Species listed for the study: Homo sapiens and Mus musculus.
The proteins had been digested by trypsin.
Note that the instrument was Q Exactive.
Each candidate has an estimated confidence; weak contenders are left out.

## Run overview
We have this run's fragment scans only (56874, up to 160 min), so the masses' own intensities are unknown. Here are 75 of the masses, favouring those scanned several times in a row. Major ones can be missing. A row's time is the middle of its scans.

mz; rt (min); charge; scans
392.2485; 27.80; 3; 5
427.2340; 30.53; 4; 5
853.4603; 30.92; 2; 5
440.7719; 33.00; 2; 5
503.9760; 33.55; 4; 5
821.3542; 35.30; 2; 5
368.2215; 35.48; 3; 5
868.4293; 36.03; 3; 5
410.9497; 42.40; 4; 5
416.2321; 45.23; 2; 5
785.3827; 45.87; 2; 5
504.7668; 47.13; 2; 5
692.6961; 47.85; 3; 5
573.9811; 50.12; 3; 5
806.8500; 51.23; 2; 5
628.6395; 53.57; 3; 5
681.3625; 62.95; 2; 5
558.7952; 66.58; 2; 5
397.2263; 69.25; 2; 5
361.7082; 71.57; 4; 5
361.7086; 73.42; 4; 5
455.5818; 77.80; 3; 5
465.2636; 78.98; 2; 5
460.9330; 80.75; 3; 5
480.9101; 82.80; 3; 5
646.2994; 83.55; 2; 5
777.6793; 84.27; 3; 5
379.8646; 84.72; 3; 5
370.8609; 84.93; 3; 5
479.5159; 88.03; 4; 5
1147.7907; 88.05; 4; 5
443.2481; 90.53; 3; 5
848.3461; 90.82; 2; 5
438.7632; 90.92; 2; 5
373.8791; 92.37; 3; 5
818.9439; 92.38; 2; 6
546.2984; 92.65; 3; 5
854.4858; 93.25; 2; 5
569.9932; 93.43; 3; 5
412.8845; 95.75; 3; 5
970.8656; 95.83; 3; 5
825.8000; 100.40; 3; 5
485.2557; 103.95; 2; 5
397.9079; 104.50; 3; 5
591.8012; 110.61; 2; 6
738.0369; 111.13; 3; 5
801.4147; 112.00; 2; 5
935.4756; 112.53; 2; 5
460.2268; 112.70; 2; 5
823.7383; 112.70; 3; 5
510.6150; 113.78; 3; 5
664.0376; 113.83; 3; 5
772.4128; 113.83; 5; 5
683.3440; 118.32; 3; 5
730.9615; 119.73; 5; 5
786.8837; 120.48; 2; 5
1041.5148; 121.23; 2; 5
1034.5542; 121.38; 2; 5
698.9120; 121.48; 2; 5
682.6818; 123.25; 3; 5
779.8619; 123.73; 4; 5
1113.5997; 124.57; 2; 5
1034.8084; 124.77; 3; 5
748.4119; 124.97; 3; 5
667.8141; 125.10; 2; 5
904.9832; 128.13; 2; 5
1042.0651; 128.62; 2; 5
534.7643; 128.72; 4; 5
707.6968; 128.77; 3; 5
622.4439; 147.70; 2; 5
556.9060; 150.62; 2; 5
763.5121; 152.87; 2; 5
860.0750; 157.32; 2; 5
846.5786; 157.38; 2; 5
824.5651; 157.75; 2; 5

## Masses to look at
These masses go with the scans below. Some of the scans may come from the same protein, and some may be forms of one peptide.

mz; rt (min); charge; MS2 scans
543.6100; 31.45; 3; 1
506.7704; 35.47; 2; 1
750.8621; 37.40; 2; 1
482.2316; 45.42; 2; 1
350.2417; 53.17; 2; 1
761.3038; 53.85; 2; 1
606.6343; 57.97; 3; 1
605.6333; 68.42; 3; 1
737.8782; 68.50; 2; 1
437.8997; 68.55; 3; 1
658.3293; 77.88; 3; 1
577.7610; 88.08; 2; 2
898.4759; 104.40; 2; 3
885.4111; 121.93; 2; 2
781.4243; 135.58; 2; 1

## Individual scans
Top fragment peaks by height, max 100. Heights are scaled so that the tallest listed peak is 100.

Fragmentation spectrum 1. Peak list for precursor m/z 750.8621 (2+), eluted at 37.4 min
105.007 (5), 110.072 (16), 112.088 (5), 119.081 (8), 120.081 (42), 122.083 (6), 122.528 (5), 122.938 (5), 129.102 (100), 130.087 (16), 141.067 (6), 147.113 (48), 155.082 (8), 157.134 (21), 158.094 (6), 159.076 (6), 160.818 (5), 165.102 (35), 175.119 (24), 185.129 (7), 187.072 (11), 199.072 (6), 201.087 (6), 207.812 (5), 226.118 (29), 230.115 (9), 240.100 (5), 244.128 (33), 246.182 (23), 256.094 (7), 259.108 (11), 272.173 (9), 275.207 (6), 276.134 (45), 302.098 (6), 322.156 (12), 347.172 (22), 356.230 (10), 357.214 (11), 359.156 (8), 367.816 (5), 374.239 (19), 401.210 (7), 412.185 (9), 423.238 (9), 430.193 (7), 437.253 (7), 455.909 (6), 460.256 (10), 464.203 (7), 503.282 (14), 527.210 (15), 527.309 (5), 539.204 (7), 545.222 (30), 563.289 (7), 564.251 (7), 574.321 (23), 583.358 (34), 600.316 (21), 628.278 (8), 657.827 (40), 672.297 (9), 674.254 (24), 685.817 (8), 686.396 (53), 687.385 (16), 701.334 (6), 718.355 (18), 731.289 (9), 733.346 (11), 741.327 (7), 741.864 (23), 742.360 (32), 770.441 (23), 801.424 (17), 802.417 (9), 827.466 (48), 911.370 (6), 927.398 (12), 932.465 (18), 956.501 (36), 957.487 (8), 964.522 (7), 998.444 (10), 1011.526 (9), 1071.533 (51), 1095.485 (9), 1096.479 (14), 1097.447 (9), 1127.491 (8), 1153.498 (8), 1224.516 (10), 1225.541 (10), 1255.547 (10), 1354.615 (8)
Interpretation: GEDKDEGPVAEQVK 99%
Source protein: Ataxin-2-like protein (ATXN2L, Q8WWM7)
Fragment annotation: 147.113 -> y1+, 246.182 -> y2+, 374.239 -> y3+, 503.282 -> y4+, 574.321 -> y5+, 770.441 -> y7+, 827.466 -> y8+, 956.501 -> y9+, 1071.533 -> y10+, 600.316 -> y11++, 657.827 -> y12++, 187.072 -> b2+, 302.098 -> b3+, 430.193 -> b4+, 545.222 -> b5+, 674.254 -> b6+, 731.289 -> b7+, 927.398 -> b9+, 464.203 -> b9++, 998.444 -> b10+, 1127.491 -> b11+, 564.251 -> b11++, 1255.547 -> b12+, 628.278 -> b12++, 1354.615 -> b13+, 129.102 -> y1-H2O+, 130.087 -> y1-NH3+, 356.230 -> y3-H2O+, 357.214 -> y3-NH3+, 412.185 -> b4-H2O+, 527.210 -> b5-H2O+, 159.076 -> a2+, 741.864 -> prec-H2O++, 742.360 -> prec-NH3++, 155.082 -> int GP, 201.087 -> int AE, 244.128 -> int DK, 359.156 -> int DKD

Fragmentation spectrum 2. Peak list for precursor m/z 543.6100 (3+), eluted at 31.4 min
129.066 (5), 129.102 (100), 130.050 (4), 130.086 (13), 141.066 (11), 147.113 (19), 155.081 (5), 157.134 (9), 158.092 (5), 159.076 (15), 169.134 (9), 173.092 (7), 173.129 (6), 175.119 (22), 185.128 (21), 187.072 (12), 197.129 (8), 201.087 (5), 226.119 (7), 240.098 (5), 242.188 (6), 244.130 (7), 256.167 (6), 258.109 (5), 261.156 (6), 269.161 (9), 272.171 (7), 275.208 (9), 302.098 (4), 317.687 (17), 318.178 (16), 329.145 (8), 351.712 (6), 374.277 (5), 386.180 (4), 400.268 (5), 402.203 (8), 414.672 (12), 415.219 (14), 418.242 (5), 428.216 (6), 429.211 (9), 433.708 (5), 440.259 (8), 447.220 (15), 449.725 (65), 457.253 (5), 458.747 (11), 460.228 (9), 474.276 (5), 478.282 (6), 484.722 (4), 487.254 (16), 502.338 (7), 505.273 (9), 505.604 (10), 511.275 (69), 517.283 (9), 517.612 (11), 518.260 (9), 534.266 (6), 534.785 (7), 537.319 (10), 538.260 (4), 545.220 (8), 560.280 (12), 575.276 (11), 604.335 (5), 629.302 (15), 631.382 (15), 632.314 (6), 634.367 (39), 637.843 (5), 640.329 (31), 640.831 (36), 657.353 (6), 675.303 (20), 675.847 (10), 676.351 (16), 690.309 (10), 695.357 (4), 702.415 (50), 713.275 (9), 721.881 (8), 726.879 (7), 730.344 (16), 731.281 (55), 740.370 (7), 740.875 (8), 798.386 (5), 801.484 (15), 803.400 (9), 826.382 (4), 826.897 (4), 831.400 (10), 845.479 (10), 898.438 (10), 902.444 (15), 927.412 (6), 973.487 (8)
Against scan 1, the neutral mass is about 128.10 Da heavier. The peaks in common include scan 1's b2+, b3+, b5+, b7+, b9+ and y1+. Shifted by that mass, divided by the ion's charge: scan 1's y2+ to 374.277 (y3+ here), y3+ to 502.338 (y4+ here), y4+ to 631.382 (y5+ here), y5+ to 702.415 (y6+ here), y12++ to 721.881 (y13++ here).
Interpretation: GEDKDEGPVAEQVKK 99%
Source protein: Ataxin-2-like protein (ATXN2L, Q8WWM7)
Fragment annotation: 147.113 -> y1+, 275.208 -> y2+, 374.277 -> y3+, 502.338 -> y4+, 631.382 -> y5+, 702.415 -> y6+, 351.712 -> y6++, 801.484 -> y7+, 478.282 -> y9++, 721.881 -> y13++, 187.072 -> b2+, 302.098 -> b3+, 545.220 -> b5+, 731.281 -> b7+, 414.672 -> b8++, 927.412 -> b9+, 129.102 -> y1-H2O+, 130.086 -> y1-NH3+, 713.275 -> b7-H2O+, 159.076 -> a2+, 329.145 -> int AEQ, 428.216 -> int VAEQ
Likely also present: RLQQQQRPEDAEDGAEGGGK [z=4] - 261.156 -> y3+, 318.178 -> y4+, 447.220 -> y5+, 518.260 -> y6+, 575.276 -> y7+, 690.309 -> y8+

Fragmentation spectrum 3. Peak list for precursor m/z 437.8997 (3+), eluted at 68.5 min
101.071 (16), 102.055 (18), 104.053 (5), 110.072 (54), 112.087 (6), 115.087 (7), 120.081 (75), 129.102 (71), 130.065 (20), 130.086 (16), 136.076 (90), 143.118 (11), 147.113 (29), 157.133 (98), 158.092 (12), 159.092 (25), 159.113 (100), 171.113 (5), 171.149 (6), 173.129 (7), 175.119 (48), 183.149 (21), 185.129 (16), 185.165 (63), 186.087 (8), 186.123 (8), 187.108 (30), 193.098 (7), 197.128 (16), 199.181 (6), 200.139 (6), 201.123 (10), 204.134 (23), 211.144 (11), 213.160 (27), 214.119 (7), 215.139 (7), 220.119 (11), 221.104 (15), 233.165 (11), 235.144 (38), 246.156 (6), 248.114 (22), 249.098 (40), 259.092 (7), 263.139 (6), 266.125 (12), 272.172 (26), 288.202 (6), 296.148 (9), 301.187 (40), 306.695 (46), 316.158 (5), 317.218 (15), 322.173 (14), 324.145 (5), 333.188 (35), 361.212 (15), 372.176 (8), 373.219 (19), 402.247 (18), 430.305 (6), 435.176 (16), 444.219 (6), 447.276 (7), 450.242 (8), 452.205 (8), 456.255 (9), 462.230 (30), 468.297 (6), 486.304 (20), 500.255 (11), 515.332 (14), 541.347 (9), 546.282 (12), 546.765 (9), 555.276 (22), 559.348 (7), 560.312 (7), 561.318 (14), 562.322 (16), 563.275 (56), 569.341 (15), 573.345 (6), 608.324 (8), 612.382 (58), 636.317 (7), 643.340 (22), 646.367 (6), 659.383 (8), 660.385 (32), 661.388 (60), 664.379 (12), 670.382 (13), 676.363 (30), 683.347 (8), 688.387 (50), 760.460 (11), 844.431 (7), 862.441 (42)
Interpretation: AIQHWLTESAR 99%
Source protein: DNA-directed RNA polymerase, mitochondrial (POLRMT, O00411)
Fragment annotation: 175.119 -> y1+, 246.156 -> y2+, 333.188 -> y3+, 462.230 -> y4+, 563.275 -> y5+, 676.363 -> y6+, 862.441 -> y7+, 500.255 -> y8++, 185.129 -> b2+, 450.242 -> b4+, 636.317 -> b5+, 158.092 -> y1-NH3+, 316.158 -> y3-NH3+, 444.219 -> y4-H2O+, 844.431 -> y7-H2O+, 555.276 -> y9-H2O++, 157.133 -> a2+, 452.205 -> int QHW, 101.071 -> Imm-Q, 102.055 -> Imm-E, 110.072 -> Imm-H, 112.087 -> Imm-R-NH3, 159.092 -> Imm-W

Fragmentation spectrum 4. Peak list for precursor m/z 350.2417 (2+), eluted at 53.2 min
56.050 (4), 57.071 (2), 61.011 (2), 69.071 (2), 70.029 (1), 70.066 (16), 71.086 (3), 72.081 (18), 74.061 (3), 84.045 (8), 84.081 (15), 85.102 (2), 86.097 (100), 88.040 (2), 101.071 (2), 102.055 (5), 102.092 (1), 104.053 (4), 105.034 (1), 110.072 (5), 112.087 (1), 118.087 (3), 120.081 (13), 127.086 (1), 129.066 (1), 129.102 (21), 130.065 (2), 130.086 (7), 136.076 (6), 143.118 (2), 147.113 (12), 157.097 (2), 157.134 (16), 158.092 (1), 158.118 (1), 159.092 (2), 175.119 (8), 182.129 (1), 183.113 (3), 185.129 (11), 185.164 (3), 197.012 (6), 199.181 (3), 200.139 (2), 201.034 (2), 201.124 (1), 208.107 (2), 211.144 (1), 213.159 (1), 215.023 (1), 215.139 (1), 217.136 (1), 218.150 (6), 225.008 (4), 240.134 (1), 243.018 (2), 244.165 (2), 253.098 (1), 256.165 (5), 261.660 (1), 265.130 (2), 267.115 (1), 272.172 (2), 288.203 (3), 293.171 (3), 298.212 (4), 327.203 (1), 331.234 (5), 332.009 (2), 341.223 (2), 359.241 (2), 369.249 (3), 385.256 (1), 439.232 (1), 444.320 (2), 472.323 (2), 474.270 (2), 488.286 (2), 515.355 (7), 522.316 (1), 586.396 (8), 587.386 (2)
Interpretation: LAAILAK 95%
Source protein: E3 ubiquitin-protein ligase RNF123 (RNF123, Q5XPI4)
Fragment annotation: 147.113 -> y1+, 218.150 -> y2+, 331.234 -> y3+, 444.320 -> y4+, 515.355 -> y5+, 586.396 -> y6+, 185.129 -> b2+, 256.165 -> b3+, 369.249 -> b4+, 129.102 -> y1-H2O+, 130.086 -> y1-NH3+, 200.139 -> y2-H2O+, 201.124 -> y2-NH3+, 157.134 -> a2+, 298.212 -> int AIL, 84.081 -> Imm-K-NH3, 86.097 -> Imm-L/I

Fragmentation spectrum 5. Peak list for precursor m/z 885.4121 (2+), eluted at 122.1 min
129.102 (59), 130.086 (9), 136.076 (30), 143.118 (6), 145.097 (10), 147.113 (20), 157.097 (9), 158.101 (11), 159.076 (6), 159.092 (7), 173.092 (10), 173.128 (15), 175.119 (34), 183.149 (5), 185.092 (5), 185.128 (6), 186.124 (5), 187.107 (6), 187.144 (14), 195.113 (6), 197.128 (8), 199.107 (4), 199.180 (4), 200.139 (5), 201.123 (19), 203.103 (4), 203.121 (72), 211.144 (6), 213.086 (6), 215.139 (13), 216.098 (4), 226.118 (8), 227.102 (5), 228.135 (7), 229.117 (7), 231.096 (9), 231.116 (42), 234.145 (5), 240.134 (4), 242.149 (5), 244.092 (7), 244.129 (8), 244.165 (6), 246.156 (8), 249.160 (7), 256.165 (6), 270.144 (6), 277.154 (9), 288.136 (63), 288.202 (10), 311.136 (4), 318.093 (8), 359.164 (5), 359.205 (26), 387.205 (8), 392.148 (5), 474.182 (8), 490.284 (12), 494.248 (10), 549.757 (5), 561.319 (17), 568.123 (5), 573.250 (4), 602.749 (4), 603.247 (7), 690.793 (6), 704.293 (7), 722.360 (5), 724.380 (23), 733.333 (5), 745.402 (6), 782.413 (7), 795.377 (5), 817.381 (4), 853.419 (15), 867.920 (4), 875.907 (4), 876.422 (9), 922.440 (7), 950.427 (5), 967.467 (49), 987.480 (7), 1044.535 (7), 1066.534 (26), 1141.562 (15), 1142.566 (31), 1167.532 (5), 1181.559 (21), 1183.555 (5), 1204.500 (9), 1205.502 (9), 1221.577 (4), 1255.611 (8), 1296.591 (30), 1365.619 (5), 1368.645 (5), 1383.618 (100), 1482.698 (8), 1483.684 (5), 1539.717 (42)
Interpretation: MVGVSDDVNEYAMALR 99%
Source protein: E3 ubiquitin-protein ligase RNF123 (RNF123, Q5XPI4)
Fragment annotation: 175.119 -> y1+, 288.202 -> y2+, 490.284 -> y4+, 561.319 -> y5+, 724.380 -> y6+, 853.419 -> y7+, 967.467 -> y8+, 1066.534 -> y9+, 1181.559 -> y10+, 1296.591 -> y11+, 1383.618 -> y12+, 1482.698 -> y13+, 1539.717 -> y14+, 231.116 -> b2+, 288.136 -> b3+, 387.205 -> b4+, 704.293 -> b7+, 950.427 -> y8-NH3+, 1365.619 -> y12-H2O+, 733.333 -> y13-NH3++, 203.121 -> a2+, 129.102 -> int VG-CO, 157.097 -> int VG, 185.128 -> int AL, 187.107 -> int VS, 216.098 -> int NE-CO, 226.118 -> int GVS-H2O, 244.092 -> int NE, 244.129 -> int GVS, 256.165 -> int VGV, 318.093 -> int SDD, 136.076 -> Imm-Y

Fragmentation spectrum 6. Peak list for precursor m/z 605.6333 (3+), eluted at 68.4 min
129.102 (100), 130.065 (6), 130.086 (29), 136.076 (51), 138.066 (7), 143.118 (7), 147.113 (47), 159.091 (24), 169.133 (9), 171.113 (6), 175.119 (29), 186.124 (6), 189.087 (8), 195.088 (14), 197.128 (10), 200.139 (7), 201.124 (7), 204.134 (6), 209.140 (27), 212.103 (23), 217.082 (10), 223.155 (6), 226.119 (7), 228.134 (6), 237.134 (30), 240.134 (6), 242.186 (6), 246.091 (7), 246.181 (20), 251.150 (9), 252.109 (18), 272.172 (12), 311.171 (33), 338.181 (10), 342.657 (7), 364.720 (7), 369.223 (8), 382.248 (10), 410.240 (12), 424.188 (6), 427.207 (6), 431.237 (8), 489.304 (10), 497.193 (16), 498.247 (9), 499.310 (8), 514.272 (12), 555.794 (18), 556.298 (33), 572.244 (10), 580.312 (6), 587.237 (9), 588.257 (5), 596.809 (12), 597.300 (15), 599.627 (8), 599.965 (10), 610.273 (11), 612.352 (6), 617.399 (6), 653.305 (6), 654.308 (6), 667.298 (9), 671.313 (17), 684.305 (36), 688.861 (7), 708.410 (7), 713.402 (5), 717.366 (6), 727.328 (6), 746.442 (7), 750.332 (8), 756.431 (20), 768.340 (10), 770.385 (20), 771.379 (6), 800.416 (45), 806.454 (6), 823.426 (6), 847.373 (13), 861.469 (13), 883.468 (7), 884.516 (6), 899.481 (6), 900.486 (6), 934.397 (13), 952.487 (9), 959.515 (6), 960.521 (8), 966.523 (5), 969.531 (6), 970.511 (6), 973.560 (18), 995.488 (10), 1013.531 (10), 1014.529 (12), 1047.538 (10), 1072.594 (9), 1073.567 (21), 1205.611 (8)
Interpretation: HNMNIGTWDEKGSVVK 99%
Source protein: YTH domain-containing family protein 3 (YTHDF3, Q7Z739)
Fragment annotation: 147.113 -> y1+, 246.181 -> y2+, 489.304 -> y5+, 617.399 -> y6+, 746.442 -> y7+, 861.469 -> y8+, 431.237 -> y8++, 1047.538 -> y9+, 1205.611 -> y11+, 252.109 -> b2+, 497.193 -> b4+, 610.273 -> b5+, 667.298 -> b6+, 768.340 -> b7+, 129.102 -> y1-H2O+, 130.086 -> y1-NH3+, 364.720 -> y7-H2O++, 750.332 -> b7-H2O+, 599.627 -> prec-H2O+++, 159.091 -> Imm-W, 599.965 -> prec-H2O+++ iso1
Likely also present: EAYHAVVLSYGAEDHR [z=3] - 175.119 -> y1+, 427.207 -> y3+, 572.244 -> b5+, 671.313 -> b6+, 684.305 -> y6+, 770.385 -> b7+, 847.373 -> y7+, 883.468 -> b8+, 934.397 -> y8+

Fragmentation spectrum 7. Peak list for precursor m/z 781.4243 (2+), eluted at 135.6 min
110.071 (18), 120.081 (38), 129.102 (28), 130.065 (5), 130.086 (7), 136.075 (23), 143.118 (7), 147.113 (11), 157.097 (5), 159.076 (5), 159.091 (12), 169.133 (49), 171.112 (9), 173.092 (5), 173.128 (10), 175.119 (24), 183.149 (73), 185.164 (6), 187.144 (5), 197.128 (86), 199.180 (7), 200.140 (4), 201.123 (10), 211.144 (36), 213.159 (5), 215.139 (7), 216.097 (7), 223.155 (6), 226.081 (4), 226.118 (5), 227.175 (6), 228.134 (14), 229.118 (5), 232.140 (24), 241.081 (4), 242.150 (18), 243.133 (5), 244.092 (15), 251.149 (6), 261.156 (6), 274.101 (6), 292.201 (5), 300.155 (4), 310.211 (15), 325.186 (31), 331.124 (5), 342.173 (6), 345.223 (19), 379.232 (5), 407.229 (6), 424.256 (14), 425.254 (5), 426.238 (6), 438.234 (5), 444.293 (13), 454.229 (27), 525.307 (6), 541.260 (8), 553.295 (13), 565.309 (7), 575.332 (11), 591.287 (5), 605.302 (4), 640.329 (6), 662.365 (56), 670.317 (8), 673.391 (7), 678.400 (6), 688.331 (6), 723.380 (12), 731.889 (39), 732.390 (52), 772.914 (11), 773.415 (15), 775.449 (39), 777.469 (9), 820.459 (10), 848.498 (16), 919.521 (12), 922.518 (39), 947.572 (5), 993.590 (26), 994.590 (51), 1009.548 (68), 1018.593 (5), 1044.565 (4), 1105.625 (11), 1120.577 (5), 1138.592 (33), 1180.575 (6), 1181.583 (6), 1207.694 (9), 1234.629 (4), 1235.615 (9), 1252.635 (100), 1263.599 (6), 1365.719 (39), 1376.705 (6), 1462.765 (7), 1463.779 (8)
Interpretation: VPINESFISMVIGR 99%
Source protein: WASH complex subunit 5 (WASHC5, Q12768)
Fragment annotation: 175.119 -> y1+, 232.140 -> y2+, 345.223 -> y3+, 444.293 -> y4+, 575.332 -> y5+, 662.365 -> y6+, 775.449 -> y7+, 922.518 -> y8+, 1009.548 -> y9+, 1138.592 -> y10+, 1252.635 -> y11+, 1365.719 -> y12+, 1462.765 -> y13+, 731.889 -> y13++, 197.128 -> b2+, 310.211 -> b3+, 424.256 -> b4+, 553.295 -> b5+, 640.329 -> b6+, 1120.577 -> y10-H2O+, 1234.629 -> y11-H2O+, 1235.615 -> y11-NH3+, 723.380 -> y13-NH3++, 292.201 -> b3-H2O+, 407.229 -> b4-NH3+, 169.133 -> a2+, 772.914 -> prec-NH3++, 143.118 -> int IG-CO, 171.112 -> int IG, 173.128 -> int IS-CO, 183.149 -> int PI-CO, 185.164 -> int VI-CO, 200.140 -> int IN-CO, 201.123 -> int IS, 211.144 -> int PI, 213.159 -> int VI, 216.097 -> int NE-CO, 226.081 -> int NE-H2O, 228.134 -> int IN, 244.092 -> int NE, 325.186 -> int PIN, 331.124 -> int NES, 454.229 -> int PINE, 541.260 -> int PINES, 688.331 -> int PINESF, 120.081 -> Imm-F, 732.390 -> y13++ iso1, 773.415 -> prec-NH3++ iso1, 1463.779 -> y13+ iso1

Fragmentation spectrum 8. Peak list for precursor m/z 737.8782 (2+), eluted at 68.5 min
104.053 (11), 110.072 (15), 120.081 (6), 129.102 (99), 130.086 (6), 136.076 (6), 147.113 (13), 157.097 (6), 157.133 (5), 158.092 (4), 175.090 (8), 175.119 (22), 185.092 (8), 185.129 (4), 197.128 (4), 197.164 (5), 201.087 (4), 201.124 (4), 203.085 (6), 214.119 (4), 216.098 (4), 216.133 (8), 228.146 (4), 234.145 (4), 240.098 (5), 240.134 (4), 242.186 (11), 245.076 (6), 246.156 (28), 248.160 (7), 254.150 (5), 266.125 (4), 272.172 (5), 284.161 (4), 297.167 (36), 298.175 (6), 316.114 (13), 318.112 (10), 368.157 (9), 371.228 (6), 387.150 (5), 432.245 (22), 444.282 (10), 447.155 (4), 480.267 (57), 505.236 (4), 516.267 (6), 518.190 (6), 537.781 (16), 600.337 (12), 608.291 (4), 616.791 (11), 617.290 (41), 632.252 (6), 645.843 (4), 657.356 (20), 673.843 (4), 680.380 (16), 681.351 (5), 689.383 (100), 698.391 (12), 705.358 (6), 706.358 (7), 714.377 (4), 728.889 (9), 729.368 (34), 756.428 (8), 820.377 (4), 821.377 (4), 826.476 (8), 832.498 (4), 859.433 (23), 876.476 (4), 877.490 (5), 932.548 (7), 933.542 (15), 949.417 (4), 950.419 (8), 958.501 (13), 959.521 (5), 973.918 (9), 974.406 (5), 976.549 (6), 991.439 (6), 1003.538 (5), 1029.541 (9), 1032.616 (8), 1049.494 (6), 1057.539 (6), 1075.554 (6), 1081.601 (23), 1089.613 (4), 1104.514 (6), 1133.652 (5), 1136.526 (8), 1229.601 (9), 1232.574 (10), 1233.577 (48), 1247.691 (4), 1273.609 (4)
Interpretation: LKELGATMDGFHR 90%
Source protein: WASH complex subunit 5 (WASHC5, Q12768)
Fragment annotation: 175.119 -> y1+, 516.267 -> y4+, 991.439 -> y9+, 1104.514 -> y10+, 617.290 -> y11++, 242.186 -> b2+, 371.228 -> b3+, 158.092 -> y1-NH3+, 974.406 -> y9-NH3+, 298.175 -> b6-NH3++, 729.368 -> prec-NH3++, 104.053 -> Imm-M, 110.072 -> Imm-H, 120.081 -> Imm-F

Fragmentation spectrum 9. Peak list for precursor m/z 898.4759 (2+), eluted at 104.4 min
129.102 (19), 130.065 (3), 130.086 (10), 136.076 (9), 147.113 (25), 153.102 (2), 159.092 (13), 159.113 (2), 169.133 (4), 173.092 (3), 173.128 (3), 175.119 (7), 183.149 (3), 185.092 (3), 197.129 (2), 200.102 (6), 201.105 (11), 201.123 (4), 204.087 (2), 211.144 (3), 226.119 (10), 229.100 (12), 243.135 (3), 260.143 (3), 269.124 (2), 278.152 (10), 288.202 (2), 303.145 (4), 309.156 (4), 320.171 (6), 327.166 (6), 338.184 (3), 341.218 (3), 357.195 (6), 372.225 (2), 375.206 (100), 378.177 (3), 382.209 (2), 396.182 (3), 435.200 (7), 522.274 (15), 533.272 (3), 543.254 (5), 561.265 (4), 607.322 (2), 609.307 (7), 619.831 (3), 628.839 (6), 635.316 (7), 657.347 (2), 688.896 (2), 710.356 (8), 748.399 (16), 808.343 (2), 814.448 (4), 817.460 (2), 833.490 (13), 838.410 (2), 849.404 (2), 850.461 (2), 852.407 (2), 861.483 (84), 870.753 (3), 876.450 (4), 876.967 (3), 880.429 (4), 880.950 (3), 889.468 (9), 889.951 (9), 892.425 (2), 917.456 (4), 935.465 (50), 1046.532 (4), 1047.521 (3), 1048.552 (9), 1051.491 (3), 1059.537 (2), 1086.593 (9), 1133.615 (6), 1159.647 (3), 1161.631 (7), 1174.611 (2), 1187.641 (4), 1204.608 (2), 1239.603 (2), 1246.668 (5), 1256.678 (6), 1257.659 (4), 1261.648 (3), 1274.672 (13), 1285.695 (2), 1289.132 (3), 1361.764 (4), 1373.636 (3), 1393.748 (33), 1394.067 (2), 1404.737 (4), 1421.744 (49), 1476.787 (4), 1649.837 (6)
Interpretation: YRDTVLLPQTSFPMK 99%
Source protein: Isoleucine--tRNA ligase, mitochondrial (IARS2, Q9NSE4)
Fragment annotation: 147.113 -> y1+, 278.152 -> y2+, 375.206 -> y3+, 522.274 -> y4+, 609.307 -> y5+, 710.356 -> y6+, 838.410 -> y7+, 935.465 -> y8+, 1048.552 -> y9+, 1161.631 -> y10+, 1476.787 -> y13+, 320.171 -> b2+, 435.200 -> b3+, 635.316 -> b5+, 748.399 -> b6+, 861.483 -> b7+, 1086.593 -> b9+, 1187.641 -> b10+, 1274.672 -> b11+, 1421.744 -> b12+, 1649.837 -> b14+, 129.102 -> y1-H2O+, 130.086 -> y1-NH3+, 260.143 -> y2-H2O+, 357.195 -> y3-H2O+, 917.456 -> y8-H2O+, 303.145 -> b2-NH3+, 628.839 -> b11-H2O++, 607.322 -> a5+, 833.490 -> a7+, 1159.647 -> a10+, 1393.748 -> a12+, 889.468 -> prec-H2O++, 173.128 -> int TV-CO, 183.149 -> int LP-CO, 201.105 -> int PM-CO, 201.123 -> int TV, 211.144 -> int LP, 226.119 -> int PQ, 229.100 -> int PM, 309.156 -> int PQT-H2O, 327.166 -> int PQT, 561.265 -> int PQTSF, 136.076 -> Imm-Y

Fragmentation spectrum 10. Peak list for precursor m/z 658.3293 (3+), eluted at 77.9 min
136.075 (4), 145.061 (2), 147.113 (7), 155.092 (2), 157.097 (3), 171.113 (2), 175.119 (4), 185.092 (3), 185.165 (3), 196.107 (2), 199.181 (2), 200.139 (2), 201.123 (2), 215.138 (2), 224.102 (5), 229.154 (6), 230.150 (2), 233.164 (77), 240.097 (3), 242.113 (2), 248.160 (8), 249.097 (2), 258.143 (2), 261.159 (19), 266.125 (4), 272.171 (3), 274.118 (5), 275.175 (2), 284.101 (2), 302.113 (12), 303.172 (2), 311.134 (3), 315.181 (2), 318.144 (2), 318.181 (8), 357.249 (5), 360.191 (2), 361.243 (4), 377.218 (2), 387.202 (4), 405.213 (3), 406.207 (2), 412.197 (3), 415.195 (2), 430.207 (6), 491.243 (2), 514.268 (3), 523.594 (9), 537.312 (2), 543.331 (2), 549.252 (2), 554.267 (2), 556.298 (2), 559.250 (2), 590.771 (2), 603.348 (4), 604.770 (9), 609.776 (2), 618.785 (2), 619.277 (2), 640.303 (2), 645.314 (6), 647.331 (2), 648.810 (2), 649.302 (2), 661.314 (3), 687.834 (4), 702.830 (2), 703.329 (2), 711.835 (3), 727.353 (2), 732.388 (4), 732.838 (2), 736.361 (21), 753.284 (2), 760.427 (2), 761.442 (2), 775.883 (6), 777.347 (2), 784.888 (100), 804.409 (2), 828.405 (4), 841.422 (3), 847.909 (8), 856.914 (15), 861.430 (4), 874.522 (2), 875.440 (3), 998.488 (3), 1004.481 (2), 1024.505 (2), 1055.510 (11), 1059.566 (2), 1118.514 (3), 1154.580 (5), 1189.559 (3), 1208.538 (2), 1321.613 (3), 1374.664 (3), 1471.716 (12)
Interpretation: FIGSPPGYVGHEEGGQLTK 99%
Source protein: Mitochondrial disaggregase (CLPB, Q9H078)
Fragment annotation: 147.113 -> y1+, 248.160 -> y2+, 361.243 -> y3+, 603.348 -> y6+, 732.388 -> y7+, 861.430 -> y8+, 998.488 -> y9+, 1055.510 -> y10+, 1154.580 -> y11+, 1374.664 -> y13+, 687.834 -> y13++, 1471.716 -> y14+, 736.361 -> y14++, 784.888 -> y15++, 828.405 -> y16++, 856.914 -> y17++, 261.159 -> b2+, 318.181 -> b3+, 405.213 -> b4+, 230.150 -> y2-H2O+, 727.353 -> y14-H2O++, 775.883 -> y15-H2O++, 847.909 -> y17-H2O++, 387.202 -> b4-H2O+, 233.164 -> a2+, 377.218 -> a4+, 145.061 -> int GS, 157.097 -> int VG, 171.113 -> int IG, 185.092 -> int SP, 215.138 -> int LT, 224.102 -> int GSP-H2O, 242.113 -> int GSP, 258.143 -> int IGS, 318.144 -> int PGY, 415.195 -> int PPGY, 514.268 -> int PPGYV, 136.075 -> Imm-Y

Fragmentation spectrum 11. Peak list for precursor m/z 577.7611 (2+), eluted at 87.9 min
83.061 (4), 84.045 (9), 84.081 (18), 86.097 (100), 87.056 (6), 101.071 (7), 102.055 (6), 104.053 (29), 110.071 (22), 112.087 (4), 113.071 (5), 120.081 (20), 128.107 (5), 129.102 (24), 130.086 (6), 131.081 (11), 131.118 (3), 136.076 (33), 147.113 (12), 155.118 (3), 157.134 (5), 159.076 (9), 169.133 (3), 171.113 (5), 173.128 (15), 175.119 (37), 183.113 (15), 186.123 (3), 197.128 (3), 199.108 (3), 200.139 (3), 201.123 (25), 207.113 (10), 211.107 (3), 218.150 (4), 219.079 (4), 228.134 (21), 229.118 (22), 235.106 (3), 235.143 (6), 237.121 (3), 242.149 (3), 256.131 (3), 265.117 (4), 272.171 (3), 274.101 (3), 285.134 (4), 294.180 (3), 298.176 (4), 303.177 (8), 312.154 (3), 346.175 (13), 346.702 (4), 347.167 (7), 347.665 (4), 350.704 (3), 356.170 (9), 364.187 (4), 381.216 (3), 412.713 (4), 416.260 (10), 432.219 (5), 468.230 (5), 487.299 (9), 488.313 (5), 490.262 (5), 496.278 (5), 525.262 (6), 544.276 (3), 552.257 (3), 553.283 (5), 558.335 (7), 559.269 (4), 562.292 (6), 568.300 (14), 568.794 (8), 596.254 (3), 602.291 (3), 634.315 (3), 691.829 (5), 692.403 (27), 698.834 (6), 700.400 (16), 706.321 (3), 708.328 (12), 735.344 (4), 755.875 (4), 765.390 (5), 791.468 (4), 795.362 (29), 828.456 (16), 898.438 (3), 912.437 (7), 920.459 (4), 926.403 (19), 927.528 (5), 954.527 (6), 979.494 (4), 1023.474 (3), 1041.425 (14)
Interpretation: LDMSEFQER 99%
Source protein: Mitochondrial disaggregase (CLPB, Q9H078)
Fragment annotation: 175.119 -> y1+, 432.219 -> y3+, 708.328 -> y5+, 795.362 -> y6+, 926.403 -> y7+, 1041.425 -> y8+, 229.118 -> b2+, 211.107 -> b2-H2O+, 201.123 -> a2+, 84.045 -> Imm-E-H2O, 86.097 -> Imm-L/I, 101.071 -> Imm-Q, 102.055 -> Imm-E, 104.053 -> Imm-M, 112.087 -> Imm-R-NH3, 120.081 -> Imm-F

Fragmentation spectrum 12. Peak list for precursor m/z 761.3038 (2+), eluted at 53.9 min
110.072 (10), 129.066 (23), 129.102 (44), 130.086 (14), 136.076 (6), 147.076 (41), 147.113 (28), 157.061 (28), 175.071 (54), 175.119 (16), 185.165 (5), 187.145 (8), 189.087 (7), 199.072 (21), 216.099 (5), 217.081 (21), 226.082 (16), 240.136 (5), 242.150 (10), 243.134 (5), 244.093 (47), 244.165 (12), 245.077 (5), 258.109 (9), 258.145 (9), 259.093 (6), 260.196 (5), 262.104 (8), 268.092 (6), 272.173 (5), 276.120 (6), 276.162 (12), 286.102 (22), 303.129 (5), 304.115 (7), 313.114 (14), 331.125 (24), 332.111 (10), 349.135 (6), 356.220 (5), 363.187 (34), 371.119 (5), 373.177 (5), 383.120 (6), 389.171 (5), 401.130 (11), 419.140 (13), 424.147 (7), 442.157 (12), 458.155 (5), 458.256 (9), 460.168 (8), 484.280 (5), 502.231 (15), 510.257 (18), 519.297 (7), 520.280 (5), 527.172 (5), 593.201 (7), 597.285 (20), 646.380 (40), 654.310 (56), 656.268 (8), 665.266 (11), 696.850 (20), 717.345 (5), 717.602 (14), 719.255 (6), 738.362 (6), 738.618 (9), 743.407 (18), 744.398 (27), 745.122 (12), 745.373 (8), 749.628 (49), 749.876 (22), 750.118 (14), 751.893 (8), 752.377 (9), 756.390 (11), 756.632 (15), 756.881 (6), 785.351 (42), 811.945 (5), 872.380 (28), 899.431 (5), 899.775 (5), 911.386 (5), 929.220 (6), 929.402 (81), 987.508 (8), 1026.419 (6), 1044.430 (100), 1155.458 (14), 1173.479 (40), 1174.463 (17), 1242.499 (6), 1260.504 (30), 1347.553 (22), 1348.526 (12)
Interpretation: SSSSEDGSMGSFSEK 99%
Source protein: ER membrane protein complex subunit 1 (EMC1, Q8N766)
Fragment annotation: 147.113 -> y1+, 363.187 -> y3+, 510.257 -> y4+, 597.285 -> y5+, 654.310 -> y6+, 785.351 -> y7+, 872.380 -> y8+, 929.402 -> y9+, 1044.430 -> y10+, 1173.479 -> y11+, 1260.504 -> y12+, 175.071 -> b2+, 262.104 -> b3+, 349.135 -> b4+, 593.201 -> b6+, 129.102 -> y1-H2O+, 130.086 -> y1-NH3+, 258.145 -> y2-H2O+, 911.386 -> y9-H2O+, 1026.419 -> y10-H2O+, 1155.458 -> y11-H2O+, 1242.499 -> y12-H2O+, 665.266 -> y13-H2O++, 157.061 -> b2-H2O+, 244.093 -> b3-H2O+, 331.125 -> b4-H2O+, 460.168 -> b5-H2O+, 719.255 -> b8-H2O+, 147.076 -> a2+, 189.087 -> int SE-CO, 199.072 -> int SE-H2O, 217.081 -> int SE, 245.077 -> int ED, 286.102 -> int SSE-H2O, 304.115 -> int SSE, 332.111 -> int SED, 419.140 -> int SSED

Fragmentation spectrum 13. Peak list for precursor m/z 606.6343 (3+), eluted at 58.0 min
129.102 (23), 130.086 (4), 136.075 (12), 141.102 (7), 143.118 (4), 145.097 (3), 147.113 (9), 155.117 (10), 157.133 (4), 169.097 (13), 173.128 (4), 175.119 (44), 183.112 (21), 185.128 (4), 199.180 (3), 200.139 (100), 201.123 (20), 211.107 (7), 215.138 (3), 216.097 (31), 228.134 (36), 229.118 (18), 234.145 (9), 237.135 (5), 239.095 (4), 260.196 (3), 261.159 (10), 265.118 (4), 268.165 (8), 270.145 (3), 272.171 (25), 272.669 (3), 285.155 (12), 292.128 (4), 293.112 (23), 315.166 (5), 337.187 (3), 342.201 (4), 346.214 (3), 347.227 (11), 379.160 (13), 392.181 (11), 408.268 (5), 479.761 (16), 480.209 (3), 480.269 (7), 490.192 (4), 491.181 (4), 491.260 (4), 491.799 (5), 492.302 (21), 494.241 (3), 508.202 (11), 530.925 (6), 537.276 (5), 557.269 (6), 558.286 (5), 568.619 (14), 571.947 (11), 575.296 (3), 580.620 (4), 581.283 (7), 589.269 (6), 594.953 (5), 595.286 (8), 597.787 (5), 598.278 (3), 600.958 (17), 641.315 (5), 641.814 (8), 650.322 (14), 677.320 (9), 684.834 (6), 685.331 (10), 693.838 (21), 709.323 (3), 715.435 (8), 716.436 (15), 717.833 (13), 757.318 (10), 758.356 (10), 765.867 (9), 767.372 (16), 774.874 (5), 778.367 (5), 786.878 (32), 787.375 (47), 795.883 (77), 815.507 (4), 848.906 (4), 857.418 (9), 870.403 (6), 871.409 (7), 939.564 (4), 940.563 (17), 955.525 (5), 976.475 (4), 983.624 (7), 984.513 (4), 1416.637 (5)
Interpretation: NLGFSPEDREENVRR 99%
Source protein: Bifunctional 3'-phosphoadenosine 5'-phosphosulfate synthase 1 (PAPSS1, O43252)
Fragment annotation: 175.119 -> y1+, 272.669 -> y4++, 337.187 -> y5++, 479.761 -> y7++, 537.276 -> y8++, 650.322 -> y10++, 693.838 -> y11++, 767.372 -> y12++, 795.883 -> y13++, 530.925 -> y13+++, 568.619 -> y14+++, 228.134 -> b2+, 285.155 -> b3+, 641.315 -> y10-H2O++, 641.814 -> y10-NH3++, 684.834 -> y11-H2O++, 685.331 -> y11-NH3++, 786.878 -> y13-H2O++, 787.375 -> y13-NH3++, 211.107 -> b2-NH3+, 200.139 -> a2+, 600.958 -> prec-NH3+++, 292.128 -> int GFS

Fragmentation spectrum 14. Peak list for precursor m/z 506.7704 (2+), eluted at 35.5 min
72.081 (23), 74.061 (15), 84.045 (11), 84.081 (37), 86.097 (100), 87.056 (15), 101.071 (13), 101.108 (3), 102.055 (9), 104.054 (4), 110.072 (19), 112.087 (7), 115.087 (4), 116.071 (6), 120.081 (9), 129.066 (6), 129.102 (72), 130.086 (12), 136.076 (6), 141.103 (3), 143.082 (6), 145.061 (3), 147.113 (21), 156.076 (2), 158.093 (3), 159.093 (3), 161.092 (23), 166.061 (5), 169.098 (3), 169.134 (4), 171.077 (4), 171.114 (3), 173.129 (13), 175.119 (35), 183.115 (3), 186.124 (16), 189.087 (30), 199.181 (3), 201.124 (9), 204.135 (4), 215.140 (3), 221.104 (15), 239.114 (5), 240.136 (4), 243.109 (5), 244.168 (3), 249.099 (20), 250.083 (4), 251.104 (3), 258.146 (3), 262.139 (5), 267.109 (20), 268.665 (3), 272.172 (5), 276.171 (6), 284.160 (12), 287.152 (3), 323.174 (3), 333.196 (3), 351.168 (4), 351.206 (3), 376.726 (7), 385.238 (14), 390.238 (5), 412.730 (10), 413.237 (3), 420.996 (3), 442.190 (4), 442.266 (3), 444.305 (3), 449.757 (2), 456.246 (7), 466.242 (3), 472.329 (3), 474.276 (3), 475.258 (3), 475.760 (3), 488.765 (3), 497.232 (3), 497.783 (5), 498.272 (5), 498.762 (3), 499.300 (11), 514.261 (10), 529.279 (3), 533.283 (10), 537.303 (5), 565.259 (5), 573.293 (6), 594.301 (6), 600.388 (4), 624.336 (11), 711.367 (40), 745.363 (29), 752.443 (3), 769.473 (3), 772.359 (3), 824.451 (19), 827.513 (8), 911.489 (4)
Interpretation: TSISSFKDK 99%
Source protein: Plastin-1 (PLS1, Q14651)
Fragment annotation: 147.113 -> y1+, 262.139 -> y2+, 390.238 -> y3+, 537.303 -> y4+, 624.336 -> y5+, 711.367 -> y6+, 824.451 -> y7+, 412.730 -> y7++, 911.489 -> y8+, 456.246 -> y8++, 189.087 -> b2+, 129.102 -> y1-H2O+, 130.086 -> y1-NH3+, 171.077 -> b2-H2O+, 284.160 -> b3-H2O+, 74.061 -> a1+, 161.092 -> a2+, 84.081 -> Imm-K-NH3, 86.097 -> Imm-L/I, 101.108 -> Imm-K, 120.081 -> Imm-F

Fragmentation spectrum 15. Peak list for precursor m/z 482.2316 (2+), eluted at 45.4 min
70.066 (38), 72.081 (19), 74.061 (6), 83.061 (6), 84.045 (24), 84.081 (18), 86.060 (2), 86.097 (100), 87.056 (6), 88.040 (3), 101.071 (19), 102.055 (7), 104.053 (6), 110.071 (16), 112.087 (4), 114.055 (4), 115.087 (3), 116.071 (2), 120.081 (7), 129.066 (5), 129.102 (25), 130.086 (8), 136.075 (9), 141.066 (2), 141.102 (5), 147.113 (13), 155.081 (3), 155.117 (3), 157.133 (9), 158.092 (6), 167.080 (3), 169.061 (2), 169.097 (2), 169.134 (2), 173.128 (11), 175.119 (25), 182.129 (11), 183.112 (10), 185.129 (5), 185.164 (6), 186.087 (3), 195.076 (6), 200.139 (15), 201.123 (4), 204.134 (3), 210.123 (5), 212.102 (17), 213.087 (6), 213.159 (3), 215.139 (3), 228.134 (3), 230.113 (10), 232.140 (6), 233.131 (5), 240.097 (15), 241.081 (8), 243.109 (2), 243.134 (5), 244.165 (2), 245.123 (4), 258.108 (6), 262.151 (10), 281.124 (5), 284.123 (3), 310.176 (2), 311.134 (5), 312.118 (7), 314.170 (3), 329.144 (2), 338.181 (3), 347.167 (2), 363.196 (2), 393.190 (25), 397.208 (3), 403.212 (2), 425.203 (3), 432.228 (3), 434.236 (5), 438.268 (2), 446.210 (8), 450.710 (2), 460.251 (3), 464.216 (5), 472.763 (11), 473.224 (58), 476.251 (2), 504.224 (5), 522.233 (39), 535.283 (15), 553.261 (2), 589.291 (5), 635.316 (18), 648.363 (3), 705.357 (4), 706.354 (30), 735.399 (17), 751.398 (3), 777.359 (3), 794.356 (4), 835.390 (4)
Interpretation: QEALEMSR 99%
Source protein: Mitochondrial disaggregase (CLPB, Q9H078)
Fragment annotation: 175.119 -> y1+, 262.151 -> y2+, 393.190 -> y3+, 522.233 -> y4+, 635.316 -> y5+, 706.354 -> y6+, 835.390 -> y7+, 258.108 -> b2+, 329.144 -> b3+, 158.092 -> y1-NH3+, 245.123 -> y2-NH3+, 504.224 -> y4-H2O+, 240.097 -> b2-H2O+, 241.081 -> b2-NH3+, 311.134 -> b3-H2O+, 312.118 -> b3-NH3+, 425.203 -> b4-NH3+, 553.261 -> b5-H2O+, 101.071 -> a1+, 230.113 -> a2+, 473.224 -> prec-H2O++, 157.133 -> int AL-CO, 185.129 -> int AL, 215.139 -> int LE-CO, 243.134 -> int LE, 314.170 -> int EAL, 84.045 -> Imm-E-H2O, 86.097 -> Imm-L/I, 102.055 -> Imm-E, 104.053 -> Imm-M, 112.087 -> Imm-R-NH3

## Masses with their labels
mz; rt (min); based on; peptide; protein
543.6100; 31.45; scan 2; GEDKDEGPVAEQVKK; ATXN2L
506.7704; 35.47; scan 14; TSISSFKDK; PLS1
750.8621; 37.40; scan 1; GEDKDEGPVAEQVK; ATXN2L
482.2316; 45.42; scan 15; QEALEMSR; CLPB
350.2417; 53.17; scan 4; LAAILAK; RNF123
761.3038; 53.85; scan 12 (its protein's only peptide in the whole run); SSSSEDGSMGSFSEK; EMC1 (rests on one peptide)
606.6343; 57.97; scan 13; NLGFSPEDREENVRR; PAPSS1
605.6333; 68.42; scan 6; HNMNIGTWDEKGSVVK; YTHDF3
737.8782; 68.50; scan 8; LKELGATMDGFHR; WASHC5
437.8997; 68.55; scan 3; AIQHWLTESAR; POLRMT
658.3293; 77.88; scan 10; FIGSPPGYVGHEEGGQLTK; CLPB
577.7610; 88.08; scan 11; LDMSEFQER; CLPB
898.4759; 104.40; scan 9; YRDTVLLPQTSFPMK; IARS2
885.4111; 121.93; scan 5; MVGVSDDVNEYAMALR; RNF123
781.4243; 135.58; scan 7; VPINESFISMVIGR; WASHC5

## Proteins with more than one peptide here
- Scans 1 and 2: 2 peptides of Ataxin-2-like protein (ATXN2L, Q8WWM7). These scans cover residues 642-656 of its 1075 residues.
- Scans 4 and 5: 2 peptides of E3 ubiquitin-protein ligase RNF123 (RNF123, Q5XPI4). These scans cover residues 769-784 and 900-906 of its 1314 residues.
- Scans 7 and 8: 2 peptides of WASH complex subunit 5 (WASHC5, Q12768). These scans cover residues 215-228 and 741-753 of its 1159 residues.
- Scans 10, 11 and 15: 3 peptides of Mitochondrial disaggregase (CLPB, Q9H078). These scans cover residues 409-417, 423-441 and 511-518 of its 707 residues.